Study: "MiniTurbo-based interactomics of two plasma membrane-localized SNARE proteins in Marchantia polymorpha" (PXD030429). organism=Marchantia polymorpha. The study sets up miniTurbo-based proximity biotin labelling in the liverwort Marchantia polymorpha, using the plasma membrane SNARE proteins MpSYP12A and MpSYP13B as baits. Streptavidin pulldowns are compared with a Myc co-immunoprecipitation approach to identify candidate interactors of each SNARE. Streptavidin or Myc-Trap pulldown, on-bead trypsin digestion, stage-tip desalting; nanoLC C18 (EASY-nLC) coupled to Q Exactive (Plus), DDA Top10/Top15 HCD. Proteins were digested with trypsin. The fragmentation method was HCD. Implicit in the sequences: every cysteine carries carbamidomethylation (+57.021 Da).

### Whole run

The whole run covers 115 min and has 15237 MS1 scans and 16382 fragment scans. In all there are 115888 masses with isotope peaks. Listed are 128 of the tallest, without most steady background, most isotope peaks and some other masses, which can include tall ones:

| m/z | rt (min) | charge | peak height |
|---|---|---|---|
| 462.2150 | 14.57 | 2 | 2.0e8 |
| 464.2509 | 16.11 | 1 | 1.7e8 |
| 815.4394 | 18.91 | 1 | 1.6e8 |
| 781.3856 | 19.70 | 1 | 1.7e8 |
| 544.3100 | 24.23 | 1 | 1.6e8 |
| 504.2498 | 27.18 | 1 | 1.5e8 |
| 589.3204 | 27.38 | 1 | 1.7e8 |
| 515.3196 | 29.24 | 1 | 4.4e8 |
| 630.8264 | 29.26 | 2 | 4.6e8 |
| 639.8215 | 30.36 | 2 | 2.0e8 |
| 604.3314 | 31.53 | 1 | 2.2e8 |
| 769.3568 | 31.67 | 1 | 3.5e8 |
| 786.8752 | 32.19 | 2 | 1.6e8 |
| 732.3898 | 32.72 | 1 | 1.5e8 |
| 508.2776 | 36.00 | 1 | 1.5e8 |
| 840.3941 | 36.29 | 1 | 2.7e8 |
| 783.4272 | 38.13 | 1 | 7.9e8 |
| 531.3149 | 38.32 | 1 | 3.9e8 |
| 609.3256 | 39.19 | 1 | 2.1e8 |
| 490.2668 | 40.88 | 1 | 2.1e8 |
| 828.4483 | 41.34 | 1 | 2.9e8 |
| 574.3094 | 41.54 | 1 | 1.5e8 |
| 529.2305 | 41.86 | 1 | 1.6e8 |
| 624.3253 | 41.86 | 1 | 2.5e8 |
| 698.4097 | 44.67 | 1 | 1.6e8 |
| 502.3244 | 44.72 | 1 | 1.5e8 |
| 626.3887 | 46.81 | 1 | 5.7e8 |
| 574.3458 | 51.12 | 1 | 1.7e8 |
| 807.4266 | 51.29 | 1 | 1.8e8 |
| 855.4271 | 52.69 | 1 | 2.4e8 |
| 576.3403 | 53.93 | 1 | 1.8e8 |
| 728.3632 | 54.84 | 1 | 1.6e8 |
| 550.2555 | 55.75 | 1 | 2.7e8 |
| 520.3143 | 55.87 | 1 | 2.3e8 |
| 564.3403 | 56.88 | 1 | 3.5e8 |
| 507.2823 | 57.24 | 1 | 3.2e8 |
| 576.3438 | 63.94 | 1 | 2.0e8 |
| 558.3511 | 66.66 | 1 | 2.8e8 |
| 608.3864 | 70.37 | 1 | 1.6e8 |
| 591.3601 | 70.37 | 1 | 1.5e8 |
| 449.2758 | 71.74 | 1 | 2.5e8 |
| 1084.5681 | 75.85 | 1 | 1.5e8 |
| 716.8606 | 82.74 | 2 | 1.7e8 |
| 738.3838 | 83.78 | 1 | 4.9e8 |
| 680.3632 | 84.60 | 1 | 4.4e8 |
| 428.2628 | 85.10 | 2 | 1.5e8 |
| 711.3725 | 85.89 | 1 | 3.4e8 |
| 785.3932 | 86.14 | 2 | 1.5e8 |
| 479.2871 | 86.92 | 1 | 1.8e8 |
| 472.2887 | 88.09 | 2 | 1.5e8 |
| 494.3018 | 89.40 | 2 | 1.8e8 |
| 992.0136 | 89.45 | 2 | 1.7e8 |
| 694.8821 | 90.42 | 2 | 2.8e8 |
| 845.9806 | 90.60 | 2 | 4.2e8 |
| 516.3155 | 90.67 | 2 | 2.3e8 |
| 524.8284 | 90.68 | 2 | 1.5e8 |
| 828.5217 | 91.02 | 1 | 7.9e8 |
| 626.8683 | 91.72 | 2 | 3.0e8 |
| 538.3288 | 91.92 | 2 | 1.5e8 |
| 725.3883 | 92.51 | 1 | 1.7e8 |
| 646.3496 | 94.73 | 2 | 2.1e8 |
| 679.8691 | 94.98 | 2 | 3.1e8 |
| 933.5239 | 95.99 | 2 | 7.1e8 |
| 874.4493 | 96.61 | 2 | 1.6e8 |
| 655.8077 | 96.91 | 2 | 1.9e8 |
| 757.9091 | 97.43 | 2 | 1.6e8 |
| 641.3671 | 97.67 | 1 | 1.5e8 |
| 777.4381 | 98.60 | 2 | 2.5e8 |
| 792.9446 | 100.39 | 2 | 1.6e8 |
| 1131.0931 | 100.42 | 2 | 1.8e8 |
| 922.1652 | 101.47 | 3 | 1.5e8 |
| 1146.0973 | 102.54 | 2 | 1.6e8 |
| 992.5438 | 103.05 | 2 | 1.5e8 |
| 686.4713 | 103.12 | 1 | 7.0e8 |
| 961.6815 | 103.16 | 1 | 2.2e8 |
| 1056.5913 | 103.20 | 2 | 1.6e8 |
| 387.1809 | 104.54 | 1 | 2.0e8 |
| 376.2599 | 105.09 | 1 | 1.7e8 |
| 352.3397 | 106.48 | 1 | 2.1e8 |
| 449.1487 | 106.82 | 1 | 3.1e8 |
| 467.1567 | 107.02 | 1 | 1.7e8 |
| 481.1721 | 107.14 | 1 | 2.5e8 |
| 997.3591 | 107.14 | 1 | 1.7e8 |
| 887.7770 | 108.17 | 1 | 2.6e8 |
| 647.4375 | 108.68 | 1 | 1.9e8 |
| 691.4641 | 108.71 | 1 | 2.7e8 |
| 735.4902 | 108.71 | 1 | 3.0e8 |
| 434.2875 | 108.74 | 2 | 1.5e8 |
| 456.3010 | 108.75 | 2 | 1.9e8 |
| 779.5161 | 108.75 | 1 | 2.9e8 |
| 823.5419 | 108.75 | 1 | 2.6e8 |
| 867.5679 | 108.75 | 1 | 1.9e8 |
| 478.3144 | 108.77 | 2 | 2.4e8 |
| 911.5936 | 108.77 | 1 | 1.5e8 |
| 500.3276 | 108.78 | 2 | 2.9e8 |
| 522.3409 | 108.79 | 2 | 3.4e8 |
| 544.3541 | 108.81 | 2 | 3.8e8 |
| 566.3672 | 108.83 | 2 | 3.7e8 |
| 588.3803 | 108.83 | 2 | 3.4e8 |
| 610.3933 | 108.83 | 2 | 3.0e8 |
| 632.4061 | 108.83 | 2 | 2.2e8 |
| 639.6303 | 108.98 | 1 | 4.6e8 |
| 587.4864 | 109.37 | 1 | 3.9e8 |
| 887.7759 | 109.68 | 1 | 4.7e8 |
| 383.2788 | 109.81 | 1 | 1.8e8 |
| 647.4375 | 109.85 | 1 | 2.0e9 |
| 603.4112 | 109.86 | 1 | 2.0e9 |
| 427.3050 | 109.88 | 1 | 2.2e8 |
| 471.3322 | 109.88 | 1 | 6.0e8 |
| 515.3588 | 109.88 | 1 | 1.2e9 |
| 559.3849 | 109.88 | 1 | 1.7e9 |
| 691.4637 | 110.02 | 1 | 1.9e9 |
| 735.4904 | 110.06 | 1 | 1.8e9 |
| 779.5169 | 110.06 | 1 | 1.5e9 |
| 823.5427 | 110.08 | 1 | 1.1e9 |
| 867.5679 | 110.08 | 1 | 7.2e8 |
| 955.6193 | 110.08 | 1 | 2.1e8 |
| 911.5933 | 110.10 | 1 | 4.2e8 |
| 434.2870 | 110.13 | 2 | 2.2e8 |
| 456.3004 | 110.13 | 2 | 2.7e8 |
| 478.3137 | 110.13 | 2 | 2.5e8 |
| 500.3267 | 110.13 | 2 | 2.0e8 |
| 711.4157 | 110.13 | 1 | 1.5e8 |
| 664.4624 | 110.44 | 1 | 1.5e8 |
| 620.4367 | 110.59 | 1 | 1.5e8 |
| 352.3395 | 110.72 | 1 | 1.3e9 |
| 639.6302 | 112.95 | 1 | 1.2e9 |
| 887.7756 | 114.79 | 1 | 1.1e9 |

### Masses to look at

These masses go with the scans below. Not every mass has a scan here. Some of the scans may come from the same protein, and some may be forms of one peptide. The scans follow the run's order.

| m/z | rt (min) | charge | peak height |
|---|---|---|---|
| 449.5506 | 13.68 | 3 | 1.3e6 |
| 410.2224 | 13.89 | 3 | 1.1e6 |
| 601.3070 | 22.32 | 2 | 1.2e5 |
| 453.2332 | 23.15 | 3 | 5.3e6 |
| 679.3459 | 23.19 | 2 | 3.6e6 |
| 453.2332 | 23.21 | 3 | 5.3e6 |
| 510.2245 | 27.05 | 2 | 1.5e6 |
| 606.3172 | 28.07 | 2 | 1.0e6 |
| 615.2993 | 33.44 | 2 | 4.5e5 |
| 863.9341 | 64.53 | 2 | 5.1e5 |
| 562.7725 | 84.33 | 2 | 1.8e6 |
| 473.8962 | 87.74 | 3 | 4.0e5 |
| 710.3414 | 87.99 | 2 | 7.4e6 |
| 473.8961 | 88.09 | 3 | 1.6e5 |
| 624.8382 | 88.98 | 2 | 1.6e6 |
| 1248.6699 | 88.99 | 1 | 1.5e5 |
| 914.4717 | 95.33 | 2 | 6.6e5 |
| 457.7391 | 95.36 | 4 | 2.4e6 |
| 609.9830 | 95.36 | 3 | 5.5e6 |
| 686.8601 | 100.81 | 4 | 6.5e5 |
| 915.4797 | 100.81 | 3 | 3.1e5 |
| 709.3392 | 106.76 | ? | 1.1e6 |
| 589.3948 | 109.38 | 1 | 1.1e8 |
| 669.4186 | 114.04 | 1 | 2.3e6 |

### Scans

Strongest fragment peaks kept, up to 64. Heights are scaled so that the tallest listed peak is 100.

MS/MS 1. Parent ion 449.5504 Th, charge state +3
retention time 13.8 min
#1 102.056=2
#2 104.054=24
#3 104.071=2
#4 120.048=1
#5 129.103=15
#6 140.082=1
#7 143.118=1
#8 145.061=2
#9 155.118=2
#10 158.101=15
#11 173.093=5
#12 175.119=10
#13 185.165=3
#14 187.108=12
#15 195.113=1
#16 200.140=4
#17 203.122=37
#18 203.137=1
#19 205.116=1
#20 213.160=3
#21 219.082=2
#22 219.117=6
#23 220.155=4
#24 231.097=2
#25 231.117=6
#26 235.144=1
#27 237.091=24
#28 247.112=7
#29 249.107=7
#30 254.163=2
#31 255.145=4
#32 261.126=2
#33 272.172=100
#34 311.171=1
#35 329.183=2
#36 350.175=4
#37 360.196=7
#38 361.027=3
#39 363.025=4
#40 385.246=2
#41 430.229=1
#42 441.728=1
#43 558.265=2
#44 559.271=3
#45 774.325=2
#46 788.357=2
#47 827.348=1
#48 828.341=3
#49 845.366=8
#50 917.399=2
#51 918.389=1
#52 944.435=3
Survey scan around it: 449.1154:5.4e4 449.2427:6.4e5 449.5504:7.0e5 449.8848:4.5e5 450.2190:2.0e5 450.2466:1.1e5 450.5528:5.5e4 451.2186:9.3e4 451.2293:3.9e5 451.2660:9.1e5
Fragment assignments:
y1: 175.12
y2: 272.17
y5: 558.27
y7: 788.36
y8: 917.40
b2: 231.12
y2-H2O: 254.16
y2-NH3: 255.15
a2: 203.12
internal AK: 200.14
internal ET: 231.10
internal AKE-H2O: 311.17
internal AKE: 329.18
internal AKET: 430.23
imm E: 102.06
imm M: 104.05
Putative peptide: MVAKETENGDPR (prob. 0.99)

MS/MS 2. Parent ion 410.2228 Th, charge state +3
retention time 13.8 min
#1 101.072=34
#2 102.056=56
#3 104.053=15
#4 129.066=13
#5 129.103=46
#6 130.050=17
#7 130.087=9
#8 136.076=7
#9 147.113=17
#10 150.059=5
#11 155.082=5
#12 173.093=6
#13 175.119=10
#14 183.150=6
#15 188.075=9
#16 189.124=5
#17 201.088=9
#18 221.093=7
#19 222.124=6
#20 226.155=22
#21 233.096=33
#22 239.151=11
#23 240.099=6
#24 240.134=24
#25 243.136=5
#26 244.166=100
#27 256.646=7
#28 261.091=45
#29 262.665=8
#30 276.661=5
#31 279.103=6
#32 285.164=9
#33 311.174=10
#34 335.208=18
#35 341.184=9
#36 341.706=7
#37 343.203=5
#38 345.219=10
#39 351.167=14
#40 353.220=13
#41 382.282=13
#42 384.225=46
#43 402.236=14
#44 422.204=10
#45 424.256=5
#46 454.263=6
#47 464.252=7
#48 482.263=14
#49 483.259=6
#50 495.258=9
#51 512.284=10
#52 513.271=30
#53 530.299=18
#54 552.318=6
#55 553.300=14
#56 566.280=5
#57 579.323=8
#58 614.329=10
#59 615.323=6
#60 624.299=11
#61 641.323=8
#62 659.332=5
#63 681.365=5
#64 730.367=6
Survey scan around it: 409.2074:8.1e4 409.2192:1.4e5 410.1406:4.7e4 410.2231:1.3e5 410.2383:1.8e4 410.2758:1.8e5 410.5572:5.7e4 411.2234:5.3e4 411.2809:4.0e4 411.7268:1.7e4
Fragment assignments:
y1: 147.11
y2: 244.17
y3: 345.22
y4: 402.24
y5: 530.30
y6: 659.33
y7: 730.37
y1-H2O: 129.10
y1-NH3: 130.09
y2-H2O: 226.16
y4-H2O: 384.23
y5-H2O: 512.28
y5-NH3: 513.27
y5-H2O^2+: 256.65
y6-H2O: 641.32
b2-H2O: 239.15
b2-NH3: 240.13
b3-NH3: 353.22
b4-NH3: 482.26
b5-H2O: 552.32
b5-NH3: 553.30
b5-H2O^2+: 276.66
b6-H2O: 681.37
b6-H2O^2+: 341.18
a1: 101.07
internal EA-CO: 173.09
internal EA: 201.09
internal LE: 243.14
imm E: 102.06
Putative peptide: QKLEAEQGTPK (prob. 0.99)

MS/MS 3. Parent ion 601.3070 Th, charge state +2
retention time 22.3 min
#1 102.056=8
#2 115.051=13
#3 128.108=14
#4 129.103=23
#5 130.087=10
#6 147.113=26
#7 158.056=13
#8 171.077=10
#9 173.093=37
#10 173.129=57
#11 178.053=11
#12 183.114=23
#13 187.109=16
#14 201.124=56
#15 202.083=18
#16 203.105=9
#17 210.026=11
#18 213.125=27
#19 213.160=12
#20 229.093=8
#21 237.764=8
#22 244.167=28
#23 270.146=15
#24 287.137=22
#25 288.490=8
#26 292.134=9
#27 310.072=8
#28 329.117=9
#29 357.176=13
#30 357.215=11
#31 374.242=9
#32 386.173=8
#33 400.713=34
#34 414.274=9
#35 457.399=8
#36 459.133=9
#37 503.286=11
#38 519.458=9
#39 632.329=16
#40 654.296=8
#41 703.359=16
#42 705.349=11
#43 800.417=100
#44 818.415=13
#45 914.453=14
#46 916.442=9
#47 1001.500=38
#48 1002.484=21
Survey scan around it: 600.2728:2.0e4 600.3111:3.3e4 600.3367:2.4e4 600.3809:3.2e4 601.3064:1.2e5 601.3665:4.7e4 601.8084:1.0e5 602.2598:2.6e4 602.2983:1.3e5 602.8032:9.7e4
Fragment assignments:
y1: 147.11
y3: 374.24
y4: 503.29
y5: 632.33
y6: 703.36
y7: 800.42
y7^2+: 400.71
y8: 914.45
y9: 1001.50
b2: 201.12
y1-H2O: 129.10
y1-NH3: 130.09
y3-NH3: 357.22
b2-H2O: 183.11
b3-H2O: 270.15
a2: 173.13
internal SN: 202.08
internal EQV: 357.18
imm E: 102.06
Putative peptide: VTSNPAEEQVK (prob. 0.99)

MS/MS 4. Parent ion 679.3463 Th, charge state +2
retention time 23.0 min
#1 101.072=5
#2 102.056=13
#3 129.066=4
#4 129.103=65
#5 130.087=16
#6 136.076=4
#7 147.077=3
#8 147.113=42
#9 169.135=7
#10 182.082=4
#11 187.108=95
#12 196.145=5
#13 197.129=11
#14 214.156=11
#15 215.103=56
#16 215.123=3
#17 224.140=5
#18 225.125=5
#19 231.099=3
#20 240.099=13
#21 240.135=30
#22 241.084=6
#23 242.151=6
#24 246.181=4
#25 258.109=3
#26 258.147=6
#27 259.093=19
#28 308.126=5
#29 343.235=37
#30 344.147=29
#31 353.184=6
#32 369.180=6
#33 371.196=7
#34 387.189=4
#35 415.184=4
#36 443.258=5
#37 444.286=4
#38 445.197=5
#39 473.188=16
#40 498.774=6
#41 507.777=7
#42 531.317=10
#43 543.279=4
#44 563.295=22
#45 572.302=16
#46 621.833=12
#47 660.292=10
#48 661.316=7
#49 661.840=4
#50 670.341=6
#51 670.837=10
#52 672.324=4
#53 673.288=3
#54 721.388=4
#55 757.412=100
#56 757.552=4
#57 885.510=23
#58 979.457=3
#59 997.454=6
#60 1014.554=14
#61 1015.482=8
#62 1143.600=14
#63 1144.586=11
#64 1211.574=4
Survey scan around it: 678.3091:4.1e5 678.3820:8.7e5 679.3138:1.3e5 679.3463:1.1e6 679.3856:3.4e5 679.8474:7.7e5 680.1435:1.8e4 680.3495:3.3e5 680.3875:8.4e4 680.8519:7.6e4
Fragment assignments:
y1: 147.11
y2: 246.18
y3: 343.24
y4: 444.29
y5: 531.32
y7: 757.41
y8: 885.51
y8^2+: 443.26
y9: 1014.55
y9^2+: 507.78
y10: 1143.60
y10^2+: 572.30
y11^2+: 621.83
b2: 215.10
b3: 344.15
b4: 473.19
b11: 1211.57
y1-H2O: 129.10
y1-NH3: 130.09
y9-H2O^2+: 498.77
y10-H2O^2+: 563.30
b9-H2O: 997.45
a2: 187.11
a4: 445.20
precursor-H2O^2+: 670.34
precursor-NH3^2+: 670.84
internal PV-CO: 169.14
internal PV: 197.13
internal EE-CO: 231.10
internal EK-H2O: 240.14
internal EE-H2O: 241.08
internal EK: 258.15
internal EE: 259.09
internal EEK-H2O: 369.18
internal EEK: 387.19
internal PEST: 415.18
imm E: 102.06
Putative peptide: DVEEKPESTPVK (prob. 0.99)

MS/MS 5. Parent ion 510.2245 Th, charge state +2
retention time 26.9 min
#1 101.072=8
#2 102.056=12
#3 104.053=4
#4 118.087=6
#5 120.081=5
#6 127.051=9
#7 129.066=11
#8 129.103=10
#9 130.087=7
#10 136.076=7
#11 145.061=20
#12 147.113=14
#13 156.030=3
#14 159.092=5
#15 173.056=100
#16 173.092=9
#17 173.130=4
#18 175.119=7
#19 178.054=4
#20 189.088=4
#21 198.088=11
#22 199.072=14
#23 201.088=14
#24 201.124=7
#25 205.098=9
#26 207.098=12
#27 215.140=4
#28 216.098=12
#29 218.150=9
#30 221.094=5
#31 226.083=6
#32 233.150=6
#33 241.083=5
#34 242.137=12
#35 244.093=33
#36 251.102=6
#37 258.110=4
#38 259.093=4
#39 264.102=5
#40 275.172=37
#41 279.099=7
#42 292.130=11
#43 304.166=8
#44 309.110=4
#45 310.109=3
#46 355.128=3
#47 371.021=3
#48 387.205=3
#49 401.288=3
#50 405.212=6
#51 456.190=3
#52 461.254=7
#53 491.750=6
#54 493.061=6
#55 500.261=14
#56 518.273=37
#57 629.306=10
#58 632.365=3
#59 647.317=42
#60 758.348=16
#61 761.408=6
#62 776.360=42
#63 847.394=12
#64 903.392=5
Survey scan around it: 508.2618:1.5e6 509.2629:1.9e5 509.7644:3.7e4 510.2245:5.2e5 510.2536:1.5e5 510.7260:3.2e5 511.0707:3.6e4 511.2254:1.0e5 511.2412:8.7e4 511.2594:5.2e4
Fragment assignments:
y1: 147.11
y2: 218.15
y3: 275.17
y4: 461.25
y5: 518.27
y6: 647.32
y7: 776.36
y8: 847.39
b2: 173.06
b3: 244.09
y1-H2O: 129.10
y1-NH3: 130.09
y2-NH3: 201.12
y6-H2O: 629.31
y7-H2O: 758.35
b3-H2O: 226.08
b4-H2O: 355.13
a2: 145.06
a3: 216.10
internal GA-CO: 101.07
internal GA: 129.07
internal AE-CO: 173.09
internal AE: 201.09
internal EE-H2O: 241.08
internal GAE: 258.11
internal EE: 259.09
imm E: 102.06
imm W: 159.09
Putative peptide: DGAEEGWGAK (prob. 0.99)

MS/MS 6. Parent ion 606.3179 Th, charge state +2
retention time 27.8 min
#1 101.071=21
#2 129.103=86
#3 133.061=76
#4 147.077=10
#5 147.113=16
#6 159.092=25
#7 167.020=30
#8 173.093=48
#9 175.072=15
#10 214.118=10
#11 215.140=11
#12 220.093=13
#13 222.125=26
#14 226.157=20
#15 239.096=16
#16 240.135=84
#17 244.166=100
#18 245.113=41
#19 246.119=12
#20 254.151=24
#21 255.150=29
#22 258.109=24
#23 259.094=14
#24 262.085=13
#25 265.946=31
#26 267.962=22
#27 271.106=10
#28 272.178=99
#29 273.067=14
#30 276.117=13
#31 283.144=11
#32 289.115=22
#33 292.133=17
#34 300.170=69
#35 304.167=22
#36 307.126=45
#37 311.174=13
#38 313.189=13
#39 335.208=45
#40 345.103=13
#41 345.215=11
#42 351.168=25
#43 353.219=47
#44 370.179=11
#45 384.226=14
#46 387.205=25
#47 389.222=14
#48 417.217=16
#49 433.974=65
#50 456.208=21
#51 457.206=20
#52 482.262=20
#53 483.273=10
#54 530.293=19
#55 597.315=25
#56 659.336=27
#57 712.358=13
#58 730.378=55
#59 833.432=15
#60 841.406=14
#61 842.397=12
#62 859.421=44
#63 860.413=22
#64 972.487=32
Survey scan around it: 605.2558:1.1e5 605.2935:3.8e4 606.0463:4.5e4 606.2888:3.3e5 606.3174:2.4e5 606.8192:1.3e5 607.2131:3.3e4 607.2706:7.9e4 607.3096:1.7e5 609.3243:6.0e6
Against scan 2, this peptide measures about 17.03 Da lighter. The peaks in common include scan 2's y1, y2, y3, y5, y6 and y7.
Fragment assignments:
y1: 147.11
y2: 244.17
y3: 345.22
y5: 530.29
y6: 659.34
y7: 730.38
y8: 859.42
b2: 240.14
b3: 353.22
b4: 482.26
y1-H2O: 129.10
y2-H2O: 226.16
y4-H2O: 384.23
y7-H2O: 712.36
y8-H2O: 841.41
y8-NH3: 842.40
b2-H2O: 222.13
b3-H2O: 335.21
precursor-H2O^2+: 597.32
imm Q: 101.07
Putative peptide: (pyro)-QKLEAEQGTPK (prob. 0.99)

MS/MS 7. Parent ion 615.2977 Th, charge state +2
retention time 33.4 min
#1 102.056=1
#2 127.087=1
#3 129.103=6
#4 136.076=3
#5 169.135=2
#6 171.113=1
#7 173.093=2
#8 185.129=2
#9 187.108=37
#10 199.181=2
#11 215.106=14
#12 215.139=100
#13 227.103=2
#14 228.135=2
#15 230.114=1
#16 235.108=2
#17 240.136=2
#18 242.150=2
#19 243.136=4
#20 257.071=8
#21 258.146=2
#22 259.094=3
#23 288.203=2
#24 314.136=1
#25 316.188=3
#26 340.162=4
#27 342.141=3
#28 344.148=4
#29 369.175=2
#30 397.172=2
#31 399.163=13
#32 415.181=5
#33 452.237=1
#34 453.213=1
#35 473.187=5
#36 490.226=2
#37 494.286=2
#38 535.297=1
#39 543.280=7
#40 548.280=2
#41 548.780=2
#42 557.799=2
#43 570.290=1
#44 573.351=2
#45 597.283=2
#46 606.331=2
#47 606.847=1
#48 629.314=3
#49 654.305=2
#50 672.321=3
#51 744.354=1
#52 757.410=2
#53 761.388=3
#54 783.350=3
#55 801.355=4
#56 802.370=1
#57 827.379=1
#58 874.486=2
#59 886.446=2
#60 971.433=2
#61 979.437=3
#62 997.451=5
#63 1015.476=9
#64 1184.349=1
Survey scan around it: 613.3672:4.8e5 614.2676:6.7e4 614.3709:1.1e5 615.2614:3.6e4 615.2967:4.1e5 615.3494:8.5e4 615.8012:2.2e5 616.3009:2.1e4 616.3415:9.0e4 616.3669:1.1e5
Relative to scan 4, this peptide measures about 128.10 Da lighter. Shared peaks include that scan's b2, b3 and b4. Shifted by that mass: that scan's y3 to 215.14 (y2 here), y4 to 316.19 (y3 here), y7 to 629.31 (y6 here), y8 to 757.41 (y7 here), y9 to 886.45 (y8 here).
Fragment assignments:
y2: 215.14
y3: 316.19
y6: 629.31
y7: 757.41
y8: 886.45
b2: 215.11
b3: 344.15
b4: 473.19
b7: 827.38
b9: 1015.48
y10-H2O^2+: 548.78
b9-H2O: 997.45
a2: 187.11
internal PE: 227.10
internal EK-H2O: 240.14
internal EK: 258.15
internal EE: 259.09
internal PES: 314.14
internal PEST: 415.18
imm E: 102.06
Putative peptide: DVEEKPESTPV (prob. 0.99)

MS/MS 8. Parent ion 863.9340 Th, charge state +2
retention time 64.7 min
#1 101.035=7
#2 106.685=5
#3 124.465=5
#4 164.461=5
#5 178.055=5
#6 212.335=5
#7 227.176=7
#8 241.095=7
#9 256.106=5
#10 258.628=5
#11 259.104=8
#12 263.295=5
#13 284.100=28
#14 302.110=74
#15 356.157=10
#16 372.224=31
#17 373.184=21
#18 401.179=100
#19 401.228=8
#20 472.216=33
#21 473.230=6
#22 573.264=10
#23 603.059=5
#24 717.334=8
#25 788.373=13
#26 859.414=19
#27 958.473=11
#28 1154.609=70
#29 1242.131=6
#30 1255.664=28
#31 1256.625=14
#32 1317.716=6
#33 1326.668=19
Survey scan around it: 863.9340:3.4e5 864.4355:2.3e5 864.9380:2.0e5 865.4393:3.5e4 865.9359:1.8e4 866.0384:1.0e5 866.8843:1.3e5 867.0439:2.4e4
Fragment assignments:
y4: 372.22
y7: 717.33
y8: 788.37
y9: 859.41
y10: 958.47
y12: 1154.61
y13: 1255.66
y14: 1326.67
b1: 101.04
b3: 302.11
b4: 401.18
b5: 472.22
b6: 573.26
b3-H2O: 284.10
a4: 373.18
Putative peptide: (carb)-GSNVATPVVAASEEPAGK (prob. 0.90)

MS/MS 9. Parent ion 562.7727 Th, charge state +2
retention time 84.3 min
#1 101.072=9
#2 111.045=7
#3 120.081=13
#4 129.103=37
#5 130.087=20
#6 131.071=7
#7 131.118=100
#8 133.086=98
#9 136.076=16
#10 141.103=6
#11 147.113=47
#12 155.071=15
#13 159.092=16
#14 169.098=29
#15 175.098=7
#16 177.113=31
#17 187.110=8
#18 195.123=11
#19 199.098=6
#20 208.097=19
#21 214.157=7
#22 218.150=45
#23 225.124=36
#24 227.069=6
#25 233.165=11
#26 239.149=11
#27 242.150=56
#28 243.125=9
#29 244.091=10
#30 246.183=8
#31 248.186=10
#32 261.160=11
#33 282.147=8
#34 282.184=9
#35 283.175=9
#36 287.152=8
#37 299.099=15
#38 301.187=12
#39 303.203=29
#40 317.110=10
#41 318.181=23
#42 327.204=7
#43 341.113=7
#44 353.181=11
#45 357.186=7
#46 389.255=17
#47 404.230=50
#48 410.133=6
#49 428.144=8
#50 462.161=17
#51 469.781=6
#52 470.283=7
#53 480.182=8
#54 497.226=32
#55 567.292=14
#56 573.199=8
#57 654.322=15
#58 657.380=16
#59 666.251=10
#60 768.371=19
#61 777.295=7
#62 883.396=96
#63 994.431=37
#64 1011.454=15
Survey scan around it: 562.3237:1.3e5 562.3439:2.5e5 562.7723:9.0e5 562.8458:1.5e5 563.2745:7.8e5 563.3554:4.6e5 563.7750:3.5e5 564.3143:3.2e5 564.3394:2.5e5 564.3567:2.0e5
Fragment assignments:
y1: 147.11
y2: 218.15
y3: 404.23
y4: 567.29
y5: 654.32
y6: 768.37
y7: 883.40
y8: 1011.45
b2: 242.15
y1-H2O: 129.10
y1-NH3: 130.09
y8-NH3: 994.43
y8-H2O^2+: 497.23
b2-NH3: 225.12
a2: 214.16
internal QD: 244.09
internal DNS-H2O: 299.10
internal DNS: 317.11
imm Q: 101.07
imm Y: 136.08
imm W: 159.09
Putative peptide: LQDNSYWAK (prob. 0.99)

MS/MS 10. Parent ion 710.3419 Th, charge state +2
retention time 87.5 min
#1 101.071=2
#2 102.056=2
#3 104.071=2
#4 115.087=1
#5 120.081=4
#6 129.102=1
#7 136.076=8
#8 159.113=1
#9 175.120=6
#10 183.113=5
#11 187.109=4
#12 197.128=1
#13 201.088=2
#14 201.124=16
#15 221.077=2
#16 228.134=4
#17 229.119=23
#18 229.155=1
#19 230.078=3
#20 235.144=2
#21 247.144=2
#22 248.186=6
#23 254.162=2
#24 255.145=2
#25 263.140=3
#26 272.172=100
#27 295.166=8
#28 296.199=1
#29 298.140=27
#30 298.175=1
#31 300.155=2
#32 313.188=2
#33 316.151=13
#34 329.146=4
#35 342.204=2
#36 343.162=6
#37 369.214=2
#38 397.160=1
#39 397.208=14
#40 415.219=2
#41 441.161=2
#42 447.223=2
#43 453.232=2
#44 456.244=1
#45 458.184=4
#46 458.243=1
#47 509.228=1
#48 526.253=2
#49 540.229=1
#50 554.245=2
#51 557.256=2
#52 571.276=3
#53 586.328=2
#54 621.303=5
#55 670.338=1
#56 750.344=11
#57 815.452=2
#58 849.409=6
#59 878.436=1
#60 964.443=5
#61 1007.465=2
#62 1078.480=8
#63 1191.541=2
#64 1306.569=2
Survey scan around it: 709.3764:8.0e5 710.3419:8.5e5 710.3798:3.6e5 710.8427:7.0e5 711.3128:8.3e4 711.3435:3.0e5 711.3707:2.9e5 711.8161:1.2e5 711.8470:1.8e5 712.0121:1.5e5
Fragment assignments:
y1: 175.12
y2: 272.17
y4: 458.24
y5: 621.30
y6: 750.34
y7: 849.41
y8: 964.44
y9: 1078.48
y10: 1191.54
y11: 1306.57
b2: 229.12
b3: 342.20
b4: 456.24
b5: 571.28
b6: 670.34
y2-H2O: 254.16
y2-NH3: 255.15
b5-NH3: 554.25
a2: 201.12
internal IN: 228.13
internal ND: 230.08
internal NDV: 329.15
internal DIN: 343.16
imm E: 102.06
imm Y: 136.08
Putative peptide: IDINDVEYADPR (prob. 0.99)

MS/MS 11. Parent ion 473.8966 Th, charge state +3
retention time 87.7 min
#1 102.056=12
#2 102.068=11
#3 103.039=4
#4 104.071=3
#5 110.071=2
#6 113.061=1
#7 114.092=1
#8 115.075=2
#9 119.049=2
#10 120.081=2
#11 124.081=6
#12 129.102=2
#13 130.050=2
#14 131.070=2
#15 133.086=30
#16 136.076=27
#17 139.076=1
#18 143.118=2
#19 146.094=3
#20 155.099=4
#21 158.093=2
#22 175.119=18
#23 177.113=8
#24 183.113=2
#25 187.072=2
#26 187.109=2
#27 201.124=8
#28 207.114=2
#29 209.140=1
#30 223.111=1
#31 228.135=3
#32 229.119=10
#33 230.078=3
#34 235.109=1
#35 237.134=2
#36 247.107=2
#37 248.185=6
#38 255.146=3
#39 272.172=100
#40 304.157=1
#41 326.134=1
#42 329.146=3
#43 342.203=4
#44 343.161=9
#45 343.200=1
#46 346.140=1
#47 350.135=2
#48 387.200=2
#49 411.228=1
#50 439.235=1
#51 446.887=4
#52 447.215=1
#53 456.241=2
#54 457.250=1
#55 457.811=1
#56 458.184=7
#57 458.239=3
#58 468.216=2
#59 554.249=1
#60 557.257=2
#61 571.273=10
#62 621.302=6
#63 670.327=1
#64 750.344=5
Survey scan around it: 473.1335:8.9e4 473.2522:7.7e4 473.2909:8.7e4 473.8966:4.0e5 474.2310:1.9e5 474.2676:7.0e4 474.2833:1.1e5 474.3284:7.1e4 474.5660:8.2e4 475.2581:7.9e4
The same neutral mass as scan 10, in a different charge state and at about the same time. The peaks in common include scan 10's b2, b3, b5, y1, y2, y4, y5 and y6.
Fragment assignments:
y1: 175.12
y2: 272.17
y3: 387.20
y4: 458.24
y5: 621.30
y6: 750.34
b2: 229.12
b3: 342.20
b5: 571.27
y1-NH3: 158.09
y2-NH3: 255.15
b5-NH3: 554.25
a2: 201.12
internal AD: 187.07
internal YA-CO: 207.11
internal IN: 228.14
internal ND: 230.08
internal YA: 235.11
internal NDV: 329.15
internal DIN: 343.16
internal YAD: 350.14
imm E: 102.06
imm Y: 136.08
Putative peptide: IDINDVEYADPR (prob. 0.99)

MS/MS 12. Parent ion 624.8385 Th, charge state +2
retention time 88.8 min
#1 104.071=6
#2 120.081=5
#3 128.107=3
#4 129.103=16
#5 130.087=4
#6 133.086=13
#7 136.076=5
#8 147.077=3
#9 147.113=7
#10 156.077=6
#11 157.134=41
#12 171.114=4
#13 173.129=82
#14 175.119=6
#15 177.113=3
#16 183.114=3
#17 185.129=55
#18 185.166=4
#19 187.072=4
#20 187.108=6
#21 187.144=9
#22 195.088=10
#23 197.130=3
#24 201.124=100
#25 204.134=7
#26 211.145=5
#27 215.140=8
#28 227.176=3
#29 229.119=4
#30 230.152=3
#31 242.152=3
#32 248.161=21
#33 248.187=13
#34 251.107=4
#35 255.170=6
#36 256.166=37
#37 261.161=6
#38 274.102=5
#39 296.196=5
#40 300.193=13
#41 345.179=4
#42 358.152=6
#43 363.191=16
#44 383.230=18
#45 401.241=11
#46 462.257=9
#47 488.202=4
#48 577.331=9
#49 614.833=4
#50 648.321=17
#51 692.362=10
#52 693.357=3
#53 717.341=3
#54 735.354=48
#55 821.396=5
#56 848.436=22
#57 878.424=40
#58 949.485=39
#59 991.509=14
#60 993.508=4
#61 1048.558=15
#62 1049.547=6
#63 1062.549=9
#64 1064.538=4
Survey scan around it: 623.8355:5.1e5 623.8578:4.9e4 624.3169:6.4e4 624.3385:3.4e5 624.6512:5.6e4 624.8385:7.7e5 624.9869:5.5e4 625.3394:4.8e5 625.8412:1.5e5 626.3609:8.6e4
Fragment assignments:
y1: 147.11
y2: 248.16
y3: 363.19
y4: 462.26
y6: 648.32
y7: 735.35
y8: 848.44
y9: 949.49
y10: 1048.56
b2: 201.12
b3: 300.19
b4: 401.24
y1-H2O: 129.10
y1-NH3: 130.09
y2-H2O: 230.15
y3-H2O: 345.18
y7-H2O: 717.34
b2-H2O: 183.11
b4-H2O: 383.23
a2: 173.13
internal GE: 187.07
internal TI-CO: 187.14
internal TI-H2O: 197.13
internal TI: 215.14
internal EV: 229.12
internal SGE: 274.10
Putative peptide: SLVTISGEVDTK (prob. 0.99)

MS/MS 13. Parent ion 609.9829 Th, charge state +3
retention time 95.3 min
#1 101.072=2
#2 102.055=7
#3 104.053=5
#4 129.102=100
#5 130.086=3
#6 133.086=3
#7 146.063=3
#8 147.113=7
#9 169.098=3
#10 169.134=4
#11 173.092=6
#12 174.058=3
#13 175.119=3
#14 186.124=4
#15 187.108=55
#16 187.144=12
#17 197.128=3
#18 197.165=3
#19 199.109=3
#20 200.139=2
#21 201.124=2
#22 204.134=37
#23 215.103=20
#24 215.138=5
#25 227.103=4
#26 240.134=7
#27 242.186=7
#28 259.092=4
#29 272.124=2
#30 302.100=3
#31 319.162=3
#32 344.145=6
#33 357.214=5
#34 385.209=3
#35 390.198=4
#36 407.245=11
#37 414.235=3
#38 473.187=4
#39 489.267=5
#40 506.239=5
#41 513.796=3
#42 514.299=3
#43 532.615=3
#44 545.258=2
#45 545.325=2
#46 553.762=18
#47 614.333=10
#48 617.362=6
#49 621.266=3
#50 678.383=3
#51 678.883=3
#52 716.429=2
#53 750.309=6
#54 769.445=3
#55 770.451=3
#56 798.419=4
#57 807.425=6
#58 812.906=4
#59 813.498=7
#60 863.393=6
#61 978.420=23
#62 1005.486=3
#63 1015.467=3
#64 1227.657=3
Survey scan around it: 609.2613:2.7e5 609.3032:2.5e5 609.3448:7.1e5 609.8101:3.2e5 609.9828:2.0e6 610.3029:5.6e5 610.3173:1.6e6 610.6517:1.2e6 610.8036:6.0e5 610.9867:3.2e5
Compared with scan 4, the neutral mass is about 470.25 Da heavier. Recurring here: scan 4's b2, b3, b4 and y1. Moved by the same mass, divided by the ion's charge: that scan's y2 to 716.43 (y7 here), y7 to 1227.66 (y12 here), y8^2+ to 678.38 (y13^2+ here), y10^2+ to 807.43 (y15^2+ here).
Fragment assignments:
y1: 147.11
y2: 204.13
y3: 319.16
y4: 390.20
y5: 489.27
y6: 617.36
y7: 716.43
y8^2+: 407.25
y12: 1227.66
y12^2+: 614.33
y13^2+: 678.38
y15^2+: 807.43
b2: 215.10
b3: 344.15
b4: 473.19
b9: 1015.47
b15^2+: 812.91
y1-H2O: 129.10
y1-NH3: 130.09
y2-H2O: 186.12
y15-H2O^2+: 798.42
a2: 187.11
internal PV-CO: 169.13
internal PV: 197.13
internal TP: 199.11
internal PE: 227.10
internal EE: 259.09
internal STPV: 385.21
internal KVAD: 414.24
imm E: 102.06
y13^2+ iso1: 678.88
Putative peptide: DVEEKPESTPVKVADGK (prob. 0.99)

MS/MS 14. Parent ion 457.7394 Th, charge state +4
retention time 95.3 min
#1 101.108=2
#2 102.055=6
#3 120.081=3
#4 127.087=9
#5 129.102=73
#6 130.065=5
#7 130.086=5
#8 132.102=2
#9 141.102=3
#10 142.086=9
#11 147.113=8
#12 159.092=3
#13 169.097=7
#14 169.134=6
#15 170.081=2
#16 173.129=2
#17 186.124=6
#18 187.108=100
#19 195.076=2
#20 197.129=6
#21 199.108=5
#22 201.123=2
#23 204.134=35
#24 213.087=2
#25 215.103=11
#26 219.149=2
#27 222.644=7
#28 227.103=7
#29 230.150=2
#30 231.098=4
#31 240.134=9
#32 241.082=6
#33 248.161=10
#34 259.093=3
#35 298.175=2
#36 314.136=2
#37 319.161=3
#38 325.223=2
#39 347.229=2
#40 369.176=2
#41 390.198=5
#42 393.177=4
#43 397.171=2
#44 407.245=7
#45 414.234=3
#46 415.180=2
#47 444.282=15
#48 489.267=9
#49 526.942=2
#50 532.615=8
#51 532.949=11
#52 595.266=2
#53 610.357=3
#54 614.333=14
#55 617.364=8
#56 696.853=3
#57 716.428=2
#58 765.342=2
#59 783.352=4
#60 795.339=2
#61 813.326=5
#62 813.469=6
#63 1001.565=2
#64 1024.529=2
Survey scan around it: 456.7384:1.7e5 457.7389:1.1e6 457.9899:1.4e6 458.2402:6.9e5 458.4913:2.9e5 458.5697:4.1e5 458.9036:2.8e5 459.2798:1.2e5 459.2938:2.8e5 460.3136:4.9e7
Same neutral mass as scan 13, at another charge and at about the same time. The peaks in common include scan 13's y2, y3, y4, y5, y6, y7, y8^2+ and y12^2+.
Fragment assignments:
y1: 147.11
y2: 204.13
y3: 319.16
y4: 390.20
y5: 489.27
y6: 617.36
y7: 716.43
y8^2+: 407.25
y10: 1001.57
y12^2+: 614.33
b2: 215.10
y1-H2O: 129.10
y1-NH3: 130.09
y2-H2O: 186.12
a2: 187.11
internal PV-CO: 169.13
internal PV: 197.13
internal TP: 199.11
internal PE: 227.10
internal EE-CO: 231.10
internal EE-H2O: 241.08
internal EE: 259.09
internal TPV: 298.18
internal PES: 314.14
internal PVK: 325.22
internal KVAD: 414.23
internal PEST: 415.18
internal PVKVAD: 610.36
imm K: 101.11
imm E: 102.06
Putative peptide: DVEEKPESTPVKVADGK (prob. 0.99)

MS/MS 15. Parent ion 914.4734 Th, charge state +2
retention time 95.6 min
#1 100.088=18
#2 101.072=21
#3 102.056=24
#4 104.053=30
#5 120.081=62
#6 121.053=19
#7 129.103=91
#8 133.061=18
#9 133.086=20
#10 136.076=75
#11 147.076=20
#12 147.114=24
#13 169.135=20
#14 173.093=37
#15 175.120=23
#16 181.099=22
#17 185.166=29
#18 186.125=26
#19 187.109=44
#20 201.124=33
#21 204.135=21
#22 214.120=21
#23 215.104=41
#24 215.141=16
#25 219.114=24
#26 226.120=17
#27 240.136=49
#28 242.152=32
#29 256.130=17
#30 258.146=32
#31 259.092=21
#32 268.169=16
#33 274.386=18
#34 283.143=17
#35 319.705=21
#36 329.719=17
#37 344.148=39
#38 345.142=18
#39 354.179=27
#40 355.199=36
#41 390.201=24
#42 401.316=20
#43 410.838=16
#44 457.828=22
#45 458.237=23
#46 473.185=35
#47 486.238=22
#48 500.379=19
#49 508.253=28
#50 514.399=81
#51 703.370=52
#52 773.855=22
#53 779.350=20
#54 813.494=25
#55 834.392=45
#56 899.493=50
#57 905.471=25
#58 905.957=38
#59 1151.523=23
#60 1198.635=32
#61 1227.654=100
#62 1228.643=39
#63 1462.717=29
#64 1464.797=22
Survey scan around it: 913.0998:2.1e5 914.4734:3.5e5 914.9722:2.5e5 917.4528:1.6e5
Same neutral mass as scan 14, at another charge and at about the same time. Shared peaks include that scan's b2, y1, y2 and y4.
Fragment assignments:
y1: 147.11
y2: 204.14
y4: 390.20
y8: 813.49
y12: 1227.65
b2: 215.10
b3: 344.15
b4: 473.19
y1-H2O: 129.10
y2-H2O: 186.13
a2: 187.11
precursor-H2O^2+: 905.47
precursor-NH3^2+: 905.96
internal EKP: 355.20
imm E: 102.06
Putative peptide: DVEEKPESTPVKVADGK (prob. 0.99)

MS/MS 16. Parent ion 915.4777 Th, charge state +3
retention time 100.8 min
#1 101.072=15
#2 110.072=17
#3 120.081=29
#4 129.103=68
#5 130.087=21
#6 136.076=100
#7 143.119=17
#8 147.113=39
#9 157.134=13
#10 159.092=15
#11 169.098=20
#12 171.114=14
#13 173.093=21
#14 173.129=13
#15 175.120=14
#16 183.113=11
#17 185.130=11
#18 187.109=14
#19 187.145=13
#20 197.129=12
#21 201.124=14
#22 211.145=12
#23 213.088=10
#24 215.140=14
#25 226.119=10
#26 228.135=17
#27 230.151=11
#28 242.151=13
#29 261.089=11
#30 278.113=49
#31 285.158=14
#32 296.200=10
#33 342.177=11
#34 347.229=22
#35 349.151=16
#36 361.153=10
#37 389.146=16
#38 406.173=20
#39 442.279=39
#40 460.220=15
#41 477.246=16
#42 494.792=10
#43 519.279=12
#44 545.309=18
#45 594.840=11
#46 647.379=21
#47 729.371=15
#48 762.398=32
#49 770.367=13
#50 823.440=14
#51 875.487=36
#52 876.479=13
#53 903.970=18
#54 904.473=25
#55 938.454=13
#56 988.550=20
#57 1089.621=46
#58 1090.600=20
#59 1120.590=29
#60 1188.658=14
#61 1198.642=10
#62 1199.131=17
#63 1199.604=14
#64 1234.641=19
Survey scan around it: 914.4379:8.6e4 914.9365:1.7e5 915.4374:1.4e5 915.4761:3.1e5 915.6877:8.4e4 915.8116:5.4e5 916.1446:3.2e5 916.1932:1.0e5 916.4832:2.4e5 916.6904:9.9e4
Fragment assignments:
y1: 147.11
y3: 347.23
y5: 519.28
y6: 647.38
y7: 762.40
y8: 875.49
y9: 988.55
y9^2+: 494.79
y10: 1089.62
y10^2+: 545.31
y11^2+: 594.84
y17^2+: 903.97
y21^2+: 1120.59
y23^2+: 1198.64
b2: 278.11
b3: 349.15
b4: 406.17
b23^2+: 1199.60
y1-H2O: 129.10
y1-NH3: 130.09
b2-NH3: 261.09
b4-NH3: 389.15
b15-NH3^2+: 770.37
internal AV-CO: 143.12
internal AV: 171.11
internal TA: 173.09
internal VT-CO: 173.13
internal VT-H2O: 183.11
internal TL-CO: 187.15
internal TL-H2O: 197.13
internal VT: 201.12
internal PD: 213.09
internal TL: 215.14
internal AGV: 228.14
internal TK: 230.15
internal AGVG: 285.16
internal NAGV: 342.18
imm F: 120.08
imm Y: 136.08
y17^2+ iso1: 904.47
Putative peptide: YNAGVGFTKPDFSTAVTLIDKGDTVK (prob. 0.99)

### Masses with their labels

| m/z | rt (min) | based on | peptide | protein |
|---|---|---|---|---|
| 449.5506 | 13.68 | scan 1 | MVAKETENGDPR | Srp40 C-terminal domain-containing protein (A0AAF6BZL0) |
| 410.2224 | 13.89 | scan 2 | QKLEAEQGTPK | Srp40 C-terminal domain-containing protein (A0AAF6BZL0) |
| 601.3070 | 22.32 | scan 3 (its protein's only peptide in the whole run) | VTSNPAEEQVK | Uncharacterized protein (A0A176W0I5) (rests on one peptide) |
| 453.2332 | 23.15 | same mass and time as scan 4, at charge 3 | DVEEKPESTPVK | Srp40 C-terminal domain-containing protein (A0AAF6BZL0) |
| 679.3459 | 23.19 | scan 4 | DVEEKPESTPVK | Srp40 C-terminal domain-containing protein (A0AAF6BZL0) |
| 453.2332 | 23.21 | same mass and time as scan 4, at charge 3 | DVEEKPESTPVK | Srp40 C-terminal domain-containing protein (A0AAF6BZL0) |
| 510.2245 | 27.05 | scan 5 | DGAEEGWGAK | Srp40 C-terminal domain-containing protein (A0AAF6BZL0) |
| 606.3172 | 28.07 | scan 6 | (pyro)-QKLEAEQGTPK | Srp40 C-terminal domain-containing protein (A0AAF6BZL0) |
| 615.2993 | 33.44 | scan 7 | DVEEKPESTPV | Srp40 C-terminal domain-containing protein (A0AAF6BZL0) |
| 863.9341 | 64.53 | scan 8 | (carb)-GSNVATPVVAASEEPAGK | Srp40 C-terminal domain-containing protein (A0AAF6BZL0) |
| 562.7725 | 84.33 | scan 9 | LQDNSYWAK | Srp40 C-terminal domain-containing protein (A0AAF6BZL0) |
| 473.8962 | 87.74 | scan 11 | IDINDVEYADPR | Srp40 C-terminal domain-containing protein (A0AAF6BZL0) |
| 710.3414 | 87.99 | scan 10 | IDINDVEYADPR | Srp40 C-terminal domain-containing protein (A0AAF6BZL0) |
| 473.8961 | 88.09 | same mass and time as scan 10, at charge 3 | IDINDVEYADPR | Srp40 C-terminal domain-containing protein (A0AAF6BZL0) |
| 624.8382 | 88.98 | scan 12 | SLVTISGEVDTK | Uncharacterized protein (A0A176VF96) |
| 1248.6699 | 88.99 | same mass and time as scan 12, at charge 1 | SLVTISGEVDTK | Uncharacterized protein (A0A176VF96) |
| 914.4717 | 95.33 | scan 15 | DVEEKPESTPVKVADGK | Srp40 C-terminal domain-containing protein (A0AAF6BZL0) |
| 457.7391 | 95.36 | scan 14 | DVEEKPESTPVKVADGK | Srp40 C-terminal domain-containing protein (A0AAF6BZL0) |
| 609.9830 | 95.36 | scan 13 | DVEEKPESTPVKVADGK | Srp40 C-terminal domain-containing protein (A0AAF6BZL0) |
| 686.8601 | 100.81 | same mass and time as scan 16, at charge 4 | YNAGVGFTKPDFSTAVTLIDKGDTVK | Uncharacterized protein (A0A176VF96) |
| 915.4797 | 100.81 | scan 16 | YNAGVGFTKPDFSTAVTLIDKGDTVK | Uncharacterized protein (A0A176VF96) |
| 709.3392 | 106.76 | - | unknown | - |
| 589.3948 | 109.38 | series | probably an ethoxylated polymer, one of a series with steps of C2H4O | - |
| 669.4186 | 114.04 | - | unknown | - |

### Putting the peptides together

- Scans 1, 2, 4, 5, 6, 7, 8, 9, 10, 11, 13, 14 and 15: 9 peptides of Srp40 C-terminal domain-containing protein (Mp_7g14560, A0AAF6BZL0). These scans cover residues 640-657, 662-690, 699-709 and 714-744 of its 790 residues.
- Scans 12 and 16: 2 peptides of Uncharacterized protein (AXG93_461s1220, A0A176VF96). These scans cover residues 168-193 and 259-270 of its 286 residues.